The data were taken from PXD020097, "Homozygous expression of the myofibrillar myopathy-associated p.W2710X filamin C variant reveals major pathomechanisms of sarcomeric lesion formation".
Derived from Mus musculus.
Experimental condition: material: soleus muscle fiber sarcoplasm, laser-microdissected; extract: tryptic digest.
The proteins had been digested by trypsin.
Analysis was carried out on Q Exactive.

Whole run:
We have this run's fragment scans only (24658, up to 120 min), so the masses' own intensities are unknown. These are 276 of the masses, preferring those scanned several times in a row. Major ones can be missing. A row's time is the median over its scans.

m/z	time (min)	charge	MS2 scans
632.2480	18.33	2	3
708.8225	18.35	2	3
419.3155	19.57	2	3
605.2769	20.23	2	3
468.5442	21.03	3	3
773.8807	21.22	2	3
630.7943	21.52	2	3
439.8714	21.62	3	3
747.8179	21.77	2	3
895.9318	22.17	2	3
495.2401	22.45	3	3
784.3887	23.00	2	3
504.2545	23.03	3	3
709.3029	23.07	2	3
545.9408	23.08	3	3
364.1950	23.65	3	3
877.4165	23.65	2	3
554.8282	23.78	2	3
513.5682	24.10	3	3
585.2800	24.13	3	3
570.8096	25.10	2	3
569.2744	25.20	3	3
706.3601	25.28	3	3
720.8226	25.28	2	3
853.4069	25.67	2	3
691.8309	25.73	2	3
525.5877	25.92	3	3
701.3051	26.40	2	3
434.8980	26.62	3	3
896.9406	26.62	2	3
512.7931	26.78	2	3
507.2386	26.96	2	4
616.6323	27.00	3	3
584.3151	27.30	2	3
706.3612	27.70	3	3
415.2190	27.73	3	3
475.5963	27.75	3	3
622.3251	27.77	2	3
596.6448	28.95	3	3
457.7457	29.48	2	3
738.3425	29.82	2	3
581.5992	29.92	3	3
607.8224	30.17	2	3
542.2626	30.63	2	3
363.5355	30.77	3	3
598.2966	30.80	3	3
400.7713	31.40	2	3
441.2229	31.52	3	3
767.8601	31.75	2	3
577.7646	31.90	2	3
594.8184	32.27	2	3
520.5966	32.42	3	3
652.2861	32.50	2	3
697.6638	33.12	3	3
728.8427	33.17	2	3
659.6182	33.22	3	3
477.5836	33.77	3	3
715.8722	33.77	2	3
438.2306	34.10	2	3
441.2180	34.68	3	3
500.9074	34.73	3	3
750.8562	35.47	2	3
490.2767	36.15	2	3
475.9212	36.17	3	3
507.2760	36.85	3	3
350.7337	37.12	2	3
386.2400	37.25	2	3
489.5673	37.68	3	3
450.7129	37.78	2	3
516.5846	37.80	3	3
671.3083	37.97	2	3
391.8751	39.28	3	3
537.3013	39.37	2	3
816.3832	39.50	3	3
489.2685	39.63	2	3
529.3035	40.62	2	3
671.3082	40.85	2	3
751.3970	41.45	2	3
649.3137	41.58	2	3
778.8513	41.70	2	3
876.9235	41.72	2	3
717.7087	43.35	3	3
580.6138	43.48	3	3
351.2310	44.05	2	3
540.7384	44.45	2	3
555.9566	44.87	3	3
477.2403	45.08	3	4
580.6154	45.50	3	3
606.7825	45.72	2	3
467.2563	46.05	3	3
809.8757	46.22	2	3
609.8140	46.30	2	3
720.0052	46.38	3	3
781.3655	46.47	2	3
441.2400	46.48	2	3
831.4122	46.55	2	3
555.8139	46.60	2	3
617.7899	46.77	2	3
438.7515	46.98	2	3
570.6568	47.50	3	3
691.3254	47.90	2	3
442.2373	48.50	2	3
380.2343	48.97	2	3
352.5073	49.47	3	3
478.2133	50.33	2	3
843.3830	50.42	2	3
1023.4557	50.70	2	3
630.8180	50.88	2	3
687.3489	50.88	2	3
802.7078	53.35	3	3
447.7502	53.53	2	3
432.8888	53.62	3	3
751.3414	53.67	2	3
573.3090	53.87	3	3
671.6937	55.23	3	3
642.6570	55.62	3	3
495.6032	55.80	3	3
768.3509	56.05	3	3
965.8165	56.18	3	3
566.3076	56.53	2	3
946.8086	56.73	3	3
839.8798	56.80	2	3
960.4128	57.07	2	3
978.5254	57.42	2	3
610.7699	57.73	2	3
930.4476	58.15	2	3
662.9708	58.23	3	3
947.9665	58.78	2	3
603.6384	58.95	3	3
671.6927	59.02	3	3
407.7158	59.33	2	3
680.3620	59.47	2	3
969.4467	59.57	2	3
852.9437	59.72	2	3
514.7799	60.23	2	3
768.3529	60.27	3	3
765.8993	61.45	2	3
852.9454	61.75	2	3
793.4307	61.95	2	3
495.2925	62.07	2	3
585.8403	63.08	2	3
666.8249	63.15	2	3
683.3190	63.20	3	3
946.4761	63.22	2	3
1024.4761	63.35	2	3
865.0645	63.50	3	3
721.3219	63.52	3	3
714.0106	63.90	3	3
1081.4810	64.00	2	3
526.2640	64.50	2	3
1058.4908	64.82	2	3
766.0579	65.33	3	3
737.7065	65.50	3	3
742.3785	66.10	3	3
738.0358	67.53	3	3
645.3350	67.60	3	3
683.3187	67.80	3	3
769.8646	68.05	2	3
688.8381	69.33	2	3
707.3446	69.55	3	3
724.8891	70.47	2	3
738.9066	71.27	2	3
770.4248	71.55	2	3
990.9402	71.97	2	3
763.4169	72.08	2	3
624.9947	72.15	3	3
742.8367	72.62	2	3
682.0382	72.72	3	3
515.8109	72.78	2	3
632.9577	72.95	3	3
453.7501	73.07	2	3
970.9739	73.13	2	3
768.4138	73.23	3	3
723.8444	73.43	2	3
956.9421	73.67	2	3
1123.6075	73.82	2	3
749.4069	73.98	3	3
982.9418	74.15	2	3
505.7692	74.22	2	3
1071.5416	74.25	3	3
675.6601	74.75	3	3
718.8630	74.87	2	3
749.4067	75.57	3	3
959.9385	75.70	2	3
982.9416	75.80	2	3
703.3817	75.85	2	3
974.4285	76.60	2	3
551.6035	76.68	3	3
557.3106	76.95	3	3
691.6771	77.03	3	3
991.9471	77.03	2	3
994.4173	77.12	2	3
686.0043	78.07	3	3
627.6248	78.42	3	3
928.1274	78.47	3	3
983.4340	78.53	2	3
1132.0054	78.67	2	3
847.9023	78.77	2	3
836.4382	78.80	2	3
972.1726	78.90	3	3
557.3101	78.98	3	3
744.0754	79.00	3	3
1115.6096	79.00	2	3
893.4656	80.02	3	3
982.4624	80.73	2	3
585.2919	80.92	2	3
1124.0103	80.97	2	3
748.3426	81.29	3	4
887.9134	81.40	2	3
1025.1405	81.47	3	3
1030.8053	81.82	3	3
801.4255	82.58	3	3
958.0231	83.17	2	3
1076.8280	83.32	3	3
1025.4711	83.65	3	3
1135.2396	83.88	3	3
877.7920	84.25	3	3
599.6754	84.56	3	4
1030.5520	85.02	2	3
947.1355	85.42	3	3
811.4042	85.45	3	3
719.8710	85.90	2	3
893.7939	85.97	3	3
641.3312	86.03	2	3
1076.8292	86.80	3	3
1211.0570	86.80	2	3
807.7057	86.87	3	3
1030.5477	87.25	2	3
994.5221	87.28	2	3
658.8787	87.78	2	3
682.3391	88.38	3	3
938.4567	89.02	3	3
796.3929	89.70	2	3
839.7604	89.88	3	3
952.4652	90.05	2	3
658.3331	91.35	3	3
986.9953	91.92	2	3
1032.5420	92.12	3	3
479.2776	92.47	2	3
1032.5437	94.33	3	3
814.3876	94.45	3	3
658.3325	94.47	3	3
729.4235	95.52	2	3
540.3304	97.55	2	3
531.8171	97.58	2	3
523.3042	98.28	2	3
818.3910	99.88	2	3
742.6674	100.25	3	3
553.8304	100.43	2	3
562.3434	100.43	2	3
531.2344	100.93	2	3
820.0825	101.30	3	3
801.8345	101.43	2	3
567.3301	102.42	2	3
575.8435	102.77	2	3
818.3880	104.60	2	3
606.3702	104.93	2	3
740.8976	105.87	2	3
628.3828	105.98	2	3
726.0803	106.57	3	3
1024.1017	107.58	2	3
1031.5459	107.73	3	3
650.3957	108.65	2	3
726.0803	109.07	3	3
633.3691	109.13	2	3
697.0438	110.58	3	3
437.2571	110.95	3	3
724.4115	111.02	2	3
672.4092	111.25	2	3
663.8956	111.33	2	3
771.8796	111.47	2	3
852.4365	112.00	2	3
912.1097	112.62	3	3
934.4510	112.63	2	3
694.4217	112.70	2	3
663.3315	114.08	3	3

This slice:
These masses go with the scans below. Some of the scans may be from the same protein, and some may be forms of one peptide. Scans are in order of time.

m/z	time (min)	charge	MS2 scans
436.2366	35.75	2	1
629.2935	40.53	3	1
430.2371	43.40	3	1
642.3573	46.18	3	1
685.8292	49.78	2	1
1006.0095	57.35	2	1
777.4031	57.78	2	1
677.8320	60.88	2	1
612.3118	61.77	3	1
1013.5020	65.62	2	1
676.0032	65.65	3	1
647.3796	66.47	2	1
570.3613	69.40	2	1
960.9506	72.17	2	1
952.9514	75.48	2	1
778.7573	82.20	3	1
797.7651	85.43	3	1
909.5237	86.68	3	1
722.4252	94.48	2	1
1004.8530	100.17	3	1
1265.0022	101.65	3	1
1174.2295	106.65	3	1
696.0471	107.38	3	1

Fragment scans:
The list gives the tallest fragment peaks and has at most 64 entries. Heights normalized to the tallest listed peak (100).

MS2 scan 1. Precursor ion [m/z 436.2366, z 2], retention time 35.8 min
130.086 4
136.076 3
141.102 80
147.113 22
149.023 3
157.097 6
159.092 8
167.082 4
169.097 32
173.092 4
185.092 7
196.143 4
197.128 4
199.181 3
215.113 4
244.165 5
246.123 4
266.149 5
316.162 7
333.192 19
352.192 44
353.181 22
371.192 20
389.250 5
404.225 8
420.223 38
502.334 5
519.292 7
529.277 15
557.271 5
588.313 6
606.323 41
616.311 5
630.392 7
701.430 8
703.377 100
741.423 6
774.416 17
Marked peaks:
147.113,y1 +K
333.192,y2 +W
420.223,y3 +S
519.292,y4 +V
606.323,y5 +S
703.377,y6 +P
352.192,y6^2+
774.416,y7 +A
169.097,b2 +PA
266.149,b3 +P
353.181,b4 +S
130.086,y1-17
316.162,y2-17
588.313,y5-18
141.102,a2
157.097,internal PS-28
167.082,internal PS-18
185.092,internal PS
371.192,internal PSVS
557.271,internal PSVSW
159.092,immonium W
Proposed sequence: PAPSVSWK 0.99

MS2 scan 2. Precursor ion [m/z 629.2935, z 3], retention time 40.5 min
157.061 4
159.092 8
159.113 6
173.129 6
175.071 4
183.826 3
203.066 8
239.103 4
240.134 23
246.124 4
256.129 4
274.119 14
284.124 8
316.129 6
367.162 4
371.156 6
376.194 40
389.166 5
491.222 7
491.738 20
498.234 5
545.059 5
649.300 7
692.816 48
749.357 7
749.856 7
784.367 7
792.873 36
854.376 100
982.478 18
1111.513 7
Marked peaks:
376.194,y4
491.222,y5 +D
854.376,y8 +PEH
982.478,y9 +K
491.738,y9^2+
1111.513,y10 +E
649.300,y11^2+ +W
692.816,y12^2+ +S
749.357,y13^2+ +L
792.873,y14^2+ +S
203.066,b2 +N[Deamidated]S
389.166,b4 +VS
284.124,b3-18
371.156,b4-18
175.071,a2
246.124,internal SW-28
274.119,internal SW
316.129,internal WE
159.092,immonium W
749.856,y13^2+ M+1
Proposed sequence: N[Deamidated]SVSLSWEKPEHDGGSR 0.98

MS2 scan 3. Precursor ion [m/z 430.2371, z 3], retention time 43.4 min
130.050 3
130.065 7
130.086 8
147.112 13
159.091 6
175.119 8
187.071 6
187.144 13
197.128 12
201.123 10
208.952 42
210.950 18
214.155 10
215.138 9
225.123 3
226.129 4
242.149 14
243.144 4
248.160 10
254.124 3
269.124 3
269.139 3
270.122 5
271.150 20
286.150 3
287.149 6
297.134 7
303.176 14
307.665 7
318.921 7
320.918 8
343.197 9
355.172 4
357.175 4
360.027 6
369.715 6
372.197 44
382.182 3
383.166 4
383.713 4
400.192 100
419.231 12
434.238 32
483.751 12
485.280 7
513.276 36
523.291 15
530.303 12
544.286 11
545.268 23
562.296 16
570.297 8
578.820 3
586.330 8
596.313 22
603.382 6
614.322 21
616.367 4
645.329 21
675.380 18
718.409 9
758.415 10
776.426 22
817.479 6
Marked peaks:
147.112,y1 +K
248.160,y2 +T
434.238,y3 +W
562.296,y4 +Q
675.380,y5 +L
776.426,y6 +T
271.150,b2 +RN
400.192,b3 +E
513.276,b4 +I
614.322,b5 +T
307.665,b5^2+
130.086,y1-17
544.286,y4-18
545.268,y4-17
758.415,y6-18
254.124,b2-17
382.182,b3-18
383.166,b3-17
596.313,b5-18
419.231,b7-18^2+
372.197,a3
485.280,a4
586.330,a5
187.144,internal IT-28
197.128,internal IT-18
214.155,internal LQ-28
215.138,internal IT
242.149,internal LQ
343.197,internal TLQ
357.175,internal NEI
159.091,immonium W
Proposed sequence: RNEITLQWTK 0.99

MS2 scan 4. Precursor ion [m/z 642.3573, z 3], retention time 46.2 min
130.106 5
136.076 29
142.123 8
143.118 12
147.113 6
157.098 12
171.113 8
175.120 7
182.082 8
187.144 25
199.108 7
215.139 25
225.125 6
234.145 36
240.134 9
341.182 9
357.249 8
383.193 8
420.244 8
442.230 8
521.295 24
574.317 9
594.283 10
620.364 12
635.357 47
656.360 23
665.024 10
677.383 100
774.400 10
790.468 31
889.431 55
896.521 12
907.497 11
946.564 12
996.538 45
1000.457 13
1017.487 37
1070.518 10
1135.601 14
Marked peaks:
147.113,y1 +K
234.145,y2 +S
420.244,y4 +SV
521.295,y5 +T
620.364,y6 +V
677.383,y7 +G
790.468,y8 +L
946.564,y9 +K[Formyl]
635.357,y12^2+ +PPE
215.139,b2 +IT
656.360,b6
1135.601,b10
187.144,a2
143.118,internal LG-28
157.098,internal GV
171.113,internal LG
383.193,internal PEK[Formyl]
442.230,internal EKPS
Proposed sequence: ITEKPSPPEK[Formyl]LGVTSVSK 0.90

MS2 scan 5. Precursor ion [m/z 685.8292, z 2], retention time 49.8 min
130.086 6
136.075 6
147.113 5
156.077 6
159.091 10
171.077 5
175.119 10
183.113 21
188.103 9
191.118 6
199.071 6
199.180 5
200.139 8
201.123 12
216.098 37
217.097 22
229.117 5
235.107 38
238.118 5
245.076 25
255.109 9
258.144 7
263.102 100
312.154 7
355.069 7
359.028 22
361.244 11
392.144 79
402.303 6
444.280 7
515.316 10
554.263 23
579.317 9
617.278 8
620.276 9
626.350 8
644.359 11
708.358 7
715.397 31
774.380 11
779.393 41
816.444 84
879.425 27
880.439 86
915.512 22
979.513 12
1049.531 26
Marked peaks:
147.113,y1 +K
361.244,y3 +TL
579.317,y5 +AM[Oxidation]
708.358,y6 +E
779.393,y7 +A
880.439,y8 +T
979.513,y9 +V
263.102,b2 +FD
392.144,b3 +E
130.086,y1-17
444.280,y4-64
515.316,y5-64
644.359,y6-64
715.397,y7-64
816.444,y8-64
915.512,y9-64
235.107,a2
183.113,internal VT-18
201.123,internal VT
229.117,internal EV
245.076,internal DE
Proposed sequence: FDEVTAEAM[Oxidation]TLK 0.99

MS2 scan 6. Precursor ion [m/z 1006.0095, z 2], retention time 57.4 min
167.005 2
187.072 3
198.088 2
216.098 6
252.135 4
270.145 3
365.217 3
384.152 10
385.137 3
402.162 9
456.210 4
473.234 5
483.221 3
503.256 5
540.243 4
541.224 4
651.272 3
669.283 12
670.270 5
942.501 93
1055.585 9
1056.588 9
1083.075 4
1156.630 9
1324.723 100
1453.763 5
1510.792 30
Marked peaks:
503.256,y4
942.501,y9
1055.585,y10 +I
1156.630,y11 +T
1324.723,y13 +PA
1453.763,y14 +E
1510.792,y15 +G
216.098,b2 +NT
402.162,b4 +EG
198.088,b2-18
384.152,b4-18
385.137,b4-17
483.221,b5-18
540.243,b6-18
541.224,b6-17
669.283,b7-18
670.270,b7-17
187.072,internal EG
252.135,internal PAT-18
270.145,internal PAT
1056.588,y10 M+1
Proposed sequence: NTEGVGEPATIPGSVVAQER 0.90

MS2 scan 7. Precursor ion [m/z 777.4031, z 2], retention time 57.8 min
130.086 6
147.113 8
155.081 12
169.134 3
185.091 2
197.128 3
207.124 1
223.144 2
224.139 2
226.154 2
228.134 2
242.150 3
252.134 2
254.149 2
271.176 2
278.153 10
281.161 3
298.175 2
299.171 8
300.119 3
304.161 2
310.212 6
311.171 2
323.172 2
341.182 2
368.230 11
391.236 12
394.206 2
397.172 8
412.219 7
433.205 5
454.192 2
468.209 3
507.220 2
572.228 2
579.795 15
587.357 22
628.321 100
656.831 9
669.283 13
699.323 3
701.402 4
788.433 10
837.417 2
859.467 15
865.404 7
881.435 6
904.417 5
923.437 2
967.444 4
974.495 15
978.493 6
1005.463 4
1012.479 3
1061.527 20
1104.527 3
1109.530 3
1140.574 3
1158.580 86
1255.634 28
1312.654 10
Marked peaks:
147.113,y1 +K
278.153,y2 +M
391.236,y3 +L
587.357,y5 +PV
701.402,y6 +N
788.433,y7 +S
859.467,y8 +A
974.495,y9 +D
1061.527,y10 +S
1158.580,y11 +P
579.795,y11^2+
1255.634,y12 +P
628.321,y12^2+
1312.654,y13 +G
656.831,y13^2+
242.150,b3 +AGI
299.171,b4 +G
967.444,b11
130.086,y1-17
1140.574,y11-18
224.139,b3-18
281.161,b4-18
271.176,a4
155.081,internal GP
169.134,internal PV-28
185.091,internal PS
197.128,internal PV
228.134,internal GIG
252.134,internal GPP
300.119,internal PSD
310.212,internal PVL
311.171,internal NPV
397.172,internal PPSD
468.209,internal PPSDA
572.228,internal PSDASN
Proposed sequence: AGIGPPSDASNPVLMK 0.99

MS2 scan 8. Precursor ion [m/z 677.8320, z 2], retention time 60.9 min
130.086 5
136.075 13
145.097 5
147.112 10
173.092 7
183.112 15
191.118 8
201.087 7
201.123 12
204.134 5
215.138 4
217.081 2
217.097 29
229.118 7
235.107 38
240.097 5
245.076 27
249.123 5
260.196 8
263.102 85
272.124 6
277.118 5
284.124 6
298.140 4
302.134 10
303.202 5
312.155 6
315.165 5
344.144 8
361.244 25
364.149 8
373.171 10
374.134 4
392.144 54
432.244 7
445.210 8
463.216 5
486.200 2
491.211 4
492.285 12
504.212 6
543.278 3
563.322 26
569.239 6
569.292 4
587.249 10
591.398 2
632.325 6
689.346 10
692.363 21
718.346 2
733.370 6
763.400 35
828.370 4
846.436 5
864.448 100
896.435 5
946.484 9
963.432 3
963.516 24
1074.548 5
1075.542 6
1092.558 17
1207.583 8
Relative to scan 5, this peptide measures about 15.99 Da lighter. The peaks in common include scan 5's b2, b3, y1 and y3. Shifted by that mass: scan 5's y5 to 563.322, y6 to 692.363, y7 to 763.400, y8 to 864.448, y9 to 963.516.
Marked peaks:
147.112,y1 +K
260.196,y2 +L
361.244,y3 +T
492.285,y4 +M
563.322,y5 +A
692.363,y6 +E
763.400,y7 +A
864.448,y8 +T
963.516,y9 +V
1092.558,y10 +E
1207.583,y11 +D
263.102,b2 +FD
392.144,b3 +E
491.211,b4 +V
130.086,y1-17
846.436,y8-18
946.484,y9-17
1074.548,y10-18
374.134,b3-18
235.107,a2
364.149,a3
463.216,a4
145.097,internal TA-28
173.092,internal TA
183.112,internal VT-18
201.087,internal AE
201.123,internal VT
215.138,internal TL
217.081,internal DE-28
229.118,internal EV
245.076,internal DE
272.124,internal AEA
284.124,internal TAE-18
302.134,internal TAE
344.144,internal DEV
373.171,internal TAEA
1075.542,y10-18 M+1
Proposed sequence: FDEVTAEAMTLK 0.99

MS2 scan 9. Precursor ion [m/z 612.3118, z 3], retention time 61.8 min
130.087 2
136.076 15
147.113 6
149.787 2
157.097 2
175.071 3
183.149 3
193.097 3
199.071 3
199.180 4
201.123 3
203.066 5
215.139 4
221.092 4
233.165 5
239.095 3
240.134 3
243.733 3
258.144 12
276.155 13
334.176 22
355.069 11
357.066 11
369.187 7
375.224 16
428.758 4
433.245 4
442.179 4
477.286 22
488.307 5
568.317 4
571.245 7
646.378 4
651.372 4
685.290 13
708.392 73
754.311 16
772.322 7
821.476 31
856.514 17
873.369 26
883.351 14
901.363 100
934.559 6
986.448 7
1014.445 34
Marked peaks:
147.113,y1 +K
276.155,y2 +E
375.224,y3 +V
488.307,y4 +I
651.372,y5 +Y
708.392,y6 +G
821.476,y7 +I
934.559,y8 +I
369.187,b3 +RPD
571.245,b5 +SD
685.290,b7 +GG
772.322,b8 +S
901.363,b9 +E
1014.445,b10 +I
130.087,y1-17
258.144,y2-18
754.311,b8-18
883.351,b9-18
442.179,b9-18^2+
873.369,a9
986.448,a10
175.071,internal DS-28
193.097,internal GY-28
203.066,internal DS
221.092,internal GY
334.176,internal IGY
433.245,internal GYIV
136.076,immonium Y
Proposed sequence: RPDSDGGSEIIGYIVEK 0.99

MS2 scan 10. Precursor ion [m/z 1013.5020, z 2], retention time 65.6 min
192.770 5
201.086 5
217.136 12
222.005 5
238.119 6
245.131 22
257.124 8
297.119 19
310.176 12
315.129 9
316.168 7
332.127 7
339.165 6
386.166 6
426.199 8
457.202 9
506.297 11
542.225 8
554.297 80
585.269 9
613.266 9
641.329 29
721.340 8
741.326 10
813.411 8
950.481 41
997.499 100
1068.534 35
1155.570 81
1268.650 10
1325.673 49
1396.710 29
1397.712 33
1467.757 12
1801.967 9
Marked peaks:
310.176,y2 +YK
554.297,y4 +PF
641.329,y5 +S
813.411,y7 +AT
997.499,y9 +PS
1068.534,y10 +A
1155.570,y11 +S
1268.650,y12 +I
1325.673,y13 +G
1396.710,y14 +A
1467.757,y15 +A
245.131,b2 +IM
316.168,b3 +A
542.225,b5-17
613.266,b6-17
741.326,b8-17
217.136,a2
201.086,internal AE
257.124,internal NAA
297.119,internal AEN-18
315.129,internal AEN
332.127,internal MAE
386.166,internal AENA
1397.712,y14 M+1
Proposed sequence: IMAENAAGISAPSATSPFYK 0.99

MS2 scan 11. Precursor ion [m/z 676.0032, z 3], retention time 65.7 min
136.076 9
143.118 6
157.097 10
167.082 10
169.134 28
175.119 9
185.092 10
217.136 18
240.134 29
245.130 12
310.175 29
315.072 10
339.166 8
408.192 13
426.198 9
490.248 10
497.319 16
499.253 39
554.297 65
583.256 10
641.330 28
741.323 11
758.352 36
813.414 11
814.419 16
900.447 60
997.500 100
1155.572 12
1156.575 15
The same neutral mass as scan 10, in a different charge state and at about the same time. The peaks in common include scan 10's b2, y2, y4, y5, y7, y9 and y11.
Marked peaks:
310.175,y2 +YK
554.297,y4 +PF
641.330,y5 +S
813.414,y7 +AT
900.447,y8 +S
997.500,y9 +P
499.253,y9^2+
1155.572,y11 +SA
245.130,b2 +IM
758.352,b8
490.248,y9-18^2+
741.323,b8-17
217.136,a2
157.097,internal PS-28
167.082,internal PS-18
185.092,internal PS
408.192,internal PFY
136.076,immonium Y
1156.575,y11 M+1
Proposed sequence: IMAENAAGISAPSATSPFYK 0.90

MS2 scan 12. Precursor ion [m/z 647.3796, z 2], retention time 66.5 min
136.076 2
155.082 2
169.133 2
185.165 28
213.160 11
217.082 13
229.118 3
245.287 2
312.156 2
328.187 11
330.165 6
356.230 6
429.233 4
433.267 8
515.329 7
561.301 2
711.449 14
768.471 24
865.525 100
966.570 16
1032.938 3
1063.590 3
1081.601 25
Marked peaks:
515.329,y4
711.449,y6 +PV
356.230,y6^2+
768.471,y7 +G
865.525,y8 +P
433.267,y8^2+
966.570,y9 +T
1081.601,y10 +D
213.160,b2 +VL
328.187,b3 +D
429.233,b4 +T
1063.590,y10-18
185.165,a2
155.082,internal PG
217.082,internal DT
229.118,internal LD
312.156,internal LDT-18
330.165,internal LDT
Proposed sequence: VLDTPGPVLNLR 0.99

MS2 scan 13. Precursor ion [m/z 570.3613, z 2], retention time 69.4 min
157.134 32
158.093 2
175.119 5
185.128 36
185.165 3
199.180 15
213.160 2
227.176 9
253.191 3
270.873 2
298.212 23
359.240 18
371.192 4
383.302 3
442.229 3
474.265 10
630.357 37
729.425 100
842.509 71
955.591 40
Marked peaks:
175.119,y1 +R
359.240,y3 +AI
474.265,y4 +D
630.357,y5 +K[Formyl]
729.425,y6 +V
842.509,y7 +I
955.591,y8 +L
185.128,b2 +AL
298.212,b3 +L
158.093,y1-17
157.134,a2
185.165,internal IV-28
199.180,internal LL-28
213.160,internal IV
227.176,internal LL
371.192,internal VK[Formyl]D
442.229,internal VK[Formyl]DA
Proposed sequence: ALLIVK[Formyl]DAIR 0.90

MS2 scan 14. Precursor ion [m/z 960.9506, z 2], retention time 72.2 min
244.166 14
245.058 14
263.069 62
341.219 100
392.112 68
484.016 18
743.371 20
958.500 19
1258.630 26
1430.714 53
Marked peaks:
244.166,y2 +PK
341.219,y3 +P
743.371,y6 +SWE
1258.630,y11
1430.714,y13 +TA
263.069,b2 +M[Oxidation]D
392.112,b3 +E
245.058,b2-18
Proposed sequence: M[Oxidation]DEVTADSVTLSWEPPK 0.90

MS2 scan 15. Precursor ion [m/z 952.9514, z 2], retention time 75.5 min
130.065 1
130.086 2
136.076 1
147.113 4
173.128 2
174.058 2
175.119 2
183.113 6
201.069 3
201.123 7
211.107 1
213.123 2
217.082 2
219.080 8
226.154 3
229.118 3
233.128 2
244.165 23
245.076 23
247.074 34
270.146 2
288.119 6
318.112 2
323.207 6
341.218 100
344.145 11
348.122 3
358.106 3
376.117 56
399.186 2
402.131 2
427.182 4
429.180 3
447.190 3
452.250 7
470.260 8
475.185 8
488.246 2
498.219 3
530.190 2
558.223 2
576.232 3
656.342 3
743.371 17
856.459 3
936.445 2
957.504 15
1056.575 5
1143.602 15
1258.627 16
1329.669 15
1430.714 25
Compared with scan 14, this peptide measures about 16.00 Da lighter. The peaks in common include that scan's y2, y3, y6, y11 and y13. Moved by the same mass: scan 14's b2 to 247.074, b3 to 376.117.
Marked peaks:
147.113,y1 +K
244.165,y2 +P
341.218,y3 +P
470.260,y4 +E
656.342,y5 +W
743.371,y6 +S
856.459,y7 +L
957.504,y8 +T
1056.575,y9 +V
1143.602,y10 +S
1258.627,y11 +D
1329.669,y12 +A
1430.714,y13 +T
247.074,b2 +MD
376.117,b3 +E
475.185,b4 +V
576.232,b5 +T
130.086,y1-17
226.154,y2-18
323.207,y3-18
452.250,y4-18
358.106,b3-18
558.223,b5-18
219.080,a2
348.122,a3
447.190,a4
173.128,internal VT-28
183.113,internal VT-18
201.123,internal VT
211.107,internal EV-18
217.082,internal DE-28
229.118,internal EV
245.076,internal DE
288.119,internal TAD
344.145,internal DEV
Proposed sequence: MDEVTADSVTLSWEPPK 0.99

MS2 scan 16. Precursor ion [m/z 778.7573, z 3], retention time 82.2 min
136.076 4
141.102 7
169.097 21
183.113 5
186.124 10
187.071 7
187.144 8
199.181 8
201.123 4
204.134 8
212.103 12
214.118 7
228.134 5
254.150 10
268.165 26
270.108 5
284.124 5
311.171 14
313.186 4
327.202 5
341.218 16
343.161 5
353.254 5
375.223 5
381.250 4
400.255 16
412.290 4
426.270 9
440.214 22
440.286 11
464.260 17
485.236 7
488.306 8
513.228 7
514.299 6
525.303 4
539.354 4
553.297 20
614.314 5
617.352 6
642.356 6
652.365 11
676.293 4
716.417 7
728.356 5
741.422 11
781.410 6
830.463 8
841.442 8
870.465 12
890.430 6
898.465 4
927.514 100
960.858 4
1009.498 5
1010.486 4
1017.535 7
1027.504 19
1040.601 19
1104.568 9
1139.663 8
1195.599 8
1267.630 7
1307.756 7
Marked peaks:
375.223,y3 +VEK
488.306,y4 +I
617.352,y5 +E
716.417,y6 +V
830.463,y7 +N
927.514,y8 +P
464.260,y8^2+
1040.601,y9 +I
1139.663,y10 +V
1307.756,y12 +PA
201.123,b2 +IS
614.314,b6
841.442,b9 +AGV
898.465,b10 +G
1027.504,b11 +E
1195.599,b13 +PA
183.113,b2-18
254.150,b3-18
1009.498,b11-18
1010.486,b11-17
870.465,a10
214.118,internal GVG
228.134,internal AGV
268.165,internal PAV
284.124,internal GEP
311.171,internal PNV
343.161,internal IND
381.250,internal PAVI
440.214,internal PNVE
553.297,internal PNVEI
652.365,internal PNVEIV
Proposed sequence: ISAINDAGVGEPAVIPNVEIVEK 0.99

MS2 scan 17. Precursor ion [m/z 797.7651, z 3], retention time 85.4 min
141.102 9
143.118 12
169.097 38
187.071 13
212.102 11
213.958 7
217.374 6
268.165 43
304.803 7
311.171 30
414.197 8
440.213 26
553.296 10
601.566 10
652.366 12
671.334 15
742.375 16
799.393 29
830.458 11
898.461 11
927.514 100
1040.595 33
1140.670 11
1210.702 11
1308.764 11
Marked peaks:
830.458,y7
927.514,y8 +P
1040.595,y9 +I
1210.702,y11 +AV
671.334,b6
742.375,b7 +A
799.393,b8 +G
898.461,b9 +V
311.171,b3-18
143.118,a1
141.102,internal PA-28
169.097,internal PA
187.071,internal DA
212.102,internal PN
268.165,internal PAV
414.197,internal AIND
440.213,internal PNVE
553.296,internal PNVEI
652.366,internal PNVEIV
Proposed sequence: [Carbamidomethyl]-ISAINDAGVGEPAVIPNVEIVEK 0.40

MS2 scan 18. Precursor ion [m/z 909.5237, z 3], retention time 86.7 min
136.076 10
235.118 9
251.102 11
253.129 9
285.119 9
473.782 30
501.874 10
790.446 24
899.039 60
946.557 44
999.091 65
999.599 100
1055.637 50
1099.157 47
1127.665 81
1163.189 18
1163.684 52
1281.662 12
Marked peaks:
790.446,y8
946.557,y9 +R
473.782,y9^2+
899.039,y17^2+
999.091,y19^2+ +TV
1055.637,y20^2+ +I
1099.157,y21^2+ +S
1127.665,y22^2+ +G
1163.189,y23^2+ +A
999.599,y19^2+ M+1
Proposed sequence: VSNTAGSITVPITVIVLDRPGPPGPIR 0.90

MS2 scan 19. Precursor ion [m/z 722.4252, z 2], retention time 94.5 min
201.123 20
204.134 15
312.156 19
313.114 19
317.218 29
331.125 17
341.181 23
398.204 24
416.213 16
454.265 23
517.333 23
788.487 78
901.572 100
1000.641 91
Marked peaks:
204.134,y2 +GK
317.218,y3 +L
517.333,y5 +SI
788.487,y8 +SAI
901.572,y9 +L
1000.641,y10 +V
331.125,b4
313.114,b4-18
201.123,internal SI
Proposed sequence: AGDSIVLSAISILGK 0.99

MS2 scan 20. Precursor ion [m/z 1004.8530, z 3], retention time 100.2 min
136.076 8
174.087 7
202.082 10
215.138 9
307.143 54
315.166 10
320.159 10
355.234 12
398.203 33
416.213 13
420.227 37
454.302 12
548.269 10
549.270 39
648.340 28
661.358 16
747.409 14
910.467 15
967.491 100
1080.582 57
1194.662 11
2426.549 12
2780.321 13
Marked peaks:
307.143,y2 +C[Carbamidomethyl]K
420.227,y3 +I
549.270,y4 +E
648.340,y5 +V
747.409,y6 +V
910.467,y7 +Y
967.491,y8 +G
1080.582,y9 +L
202.082,b2 +NS
315.166,b3 +I
416.213,b4 +T
398.203,b4-18
1194.662,b11-17
174.087,a2
215.138,internal IT
320.159,internal GYV
136.076,immonium Y
Proposed sequence: NSITLAWSKPIYDGGSEILGYVVEIC[Carbamidomethyl]K 0.90

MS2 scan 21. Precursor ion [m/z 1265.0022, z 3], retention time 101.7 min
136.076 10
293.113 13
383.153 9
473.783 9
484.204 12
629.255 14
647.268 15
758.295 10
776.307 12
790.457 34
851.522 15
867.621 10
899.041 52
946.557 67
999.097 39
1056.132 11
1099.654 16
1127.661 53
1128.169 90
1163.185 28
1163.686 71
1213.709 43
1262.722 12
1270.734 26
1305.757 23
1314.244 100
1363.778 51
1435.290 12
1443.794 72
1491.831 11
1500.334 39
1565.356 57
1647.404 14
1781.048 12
Compared with scan 18, this peptide measures about 1066.44 Da heavier. Recurring here: scan 18's y8, y9, y9^2+, y17^2+, y19^2+, y22^2+ and y23^2+.
Marked peaks:
790.457,y8
946.557,y9 +R
473.783,y9^2+
899.041,y17^2+
999.097,y19^2+ +TV
1127.661,y22^2+ +GSI
1163.185,y23^2+ +A
1213.709,y24^2+ +T
1270.734,y25^2+ +N
1314.244,y26^2+ +S
1363.778,y27^2+ +V
1443.794,y28^2+ +C[Carbamidomethyl]
1500.334,y29^2+ +L
1435.290,y28-17^2+
1491.831,y29-17^2+
383.153,b4-18
484.204,b5-18
647.268,b6-18
776.307,b7-18
293.113,internal YE
136.076,immonium Y
1128.169,y22^2+ M+1
1163.686,y23^2+ M+1
Proposed sequence: EDVGTYELC[Carbamidomethyl]VSNTAGSITVPITVIVLDRPGPPGPIR 0.90

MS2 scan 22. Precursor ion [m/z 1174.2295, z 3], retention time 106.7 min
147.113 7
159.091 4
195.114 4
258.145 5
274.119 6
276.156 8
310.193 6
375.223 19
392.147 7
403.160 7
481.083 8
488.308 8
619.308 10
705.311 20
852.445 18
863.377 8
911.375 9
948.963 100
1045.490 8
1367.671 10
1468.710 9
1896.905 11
Marked peaks:
147.113,y1 +K
276.156,y2 +E
375.223,y3 +V
488.308,y4 +I
852.445,y7 +SNY
1367.671,y12
1468.710,y13 +T
1896.905,y17
948.963,y17^2+
392.147,b3 +FDE
911.375,b8
258.145,y2-18
195.114,internal PP
274.119,internal SW
403.160,internal SWE
159.091,immonium W
Proposed sequence: FDEVSADFVVISWEPPAYTGGC[Carbamidomethyl]QISNYIVEK 0.90

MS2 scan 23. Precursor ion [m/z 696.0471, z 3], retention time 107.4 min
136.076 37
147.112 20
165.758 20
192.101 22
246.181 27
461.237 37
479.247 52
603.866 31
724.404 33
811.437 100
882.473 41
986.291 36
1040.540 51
Marked peaks:
147.112,y1 +K
246.181,y2 +V
724.404,y6
811.437,y7 +S
882.473,y8 +A
1040.540,y10 +SA
479.247,b4
461.237,b4-18
136.076,immonium Y
Proposed sequence: YTLTIQNVLSAASMTFVVK 0.90

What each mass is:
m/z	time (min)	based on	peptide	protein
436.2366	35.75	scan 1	PAPSVSWK	Ttn
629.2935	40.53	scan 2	N[Deamidated]SVSLSWEKPEHDGGSR	Ttn
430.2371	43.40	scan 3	RNEITLQWTK	Ttn
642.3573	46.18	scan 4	ITEKPSPPEK[Formyl]LGVTSVSK	Ttn
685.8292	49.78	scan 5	FDEVTAEAM[Oxidation]TLK	Ttn
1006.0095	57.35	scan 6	NTEGVGEPATIPGSVVAQER	Ttn
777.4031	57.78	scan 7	AGIGPPSDASNPVLMK	Ttn
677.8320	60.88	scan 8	FDEVTAEAMTLK	Ttn
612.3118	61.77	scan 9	RPDSDGGSEIIGYIVEK	Ttn
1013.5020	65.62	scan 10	IMAENAAGISAPSATSPFYK	Ttn
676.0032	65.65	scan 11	IMAENAAGISAPSATSPFYK	Ttn
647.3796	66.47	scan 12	VLDTPGPVLNLR	Ttn
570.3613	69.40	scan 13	ALLIVK[Formyl]DAIR	Ttn
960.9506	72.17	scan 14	M[Oxidation]DEVTADSVTLSWEPPK	Ttn
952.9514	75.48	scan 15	MDEVTADSVTLSWEPPK	Ttn
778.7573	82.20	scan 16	ISAINDAGVGEPAVIPNVEIVEK	Ttn
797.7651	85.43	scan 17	[Carbamidomethyl]-ISAINDAGVGEPAVIPNVEIVEK (only a guess)	Ttn, if the peptide is right
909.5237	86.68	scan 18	VSNTAGSITVPITVIVLDRPGPPGPIR	Ttn
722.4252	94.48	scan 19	AGDSIVLSAISILGK	Ttn
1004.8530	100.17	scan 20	NSITLAWSKPIYDGGSEILGYVVEIC[Carbamidomethyl]K	Ttn
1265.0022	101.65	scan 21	EDVGTYELC[Carbamidomethyl]VSNTAGSITVPITVIVLDRPGPPGPIR	Ttn
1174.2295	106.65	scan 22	FDEVSADFVVISWEPPAYTGGC[Carbamidomethyl]QISNYIVEK	Ttn
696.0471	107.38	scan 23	YTLTIQNVLSAASMTFVVK	Ttn

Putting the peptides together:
- Scans 1, 2, 3, 4, 5, 6, 7, 8, 9, 10, 11, 12, 13, 14, 15, 16, 18, 19, 20, 21, 22 and 23: 19 peptides of Titin (Ttn, A2ASS6). These scans cover residues 21799-21806, 21874-21885, 22181-22195, 22441-22456, 22537-22559, 22653-22664, 23518-23537, 23852-23868, 24039-24055, 25323-25332, 25470-25479, 25630-25646, 25723-25749, 26203-26233, 26871-26890, 27249-27284, 28044-28062 and 28160-28177 of its 35213 residues. Scan 17 may belong here too.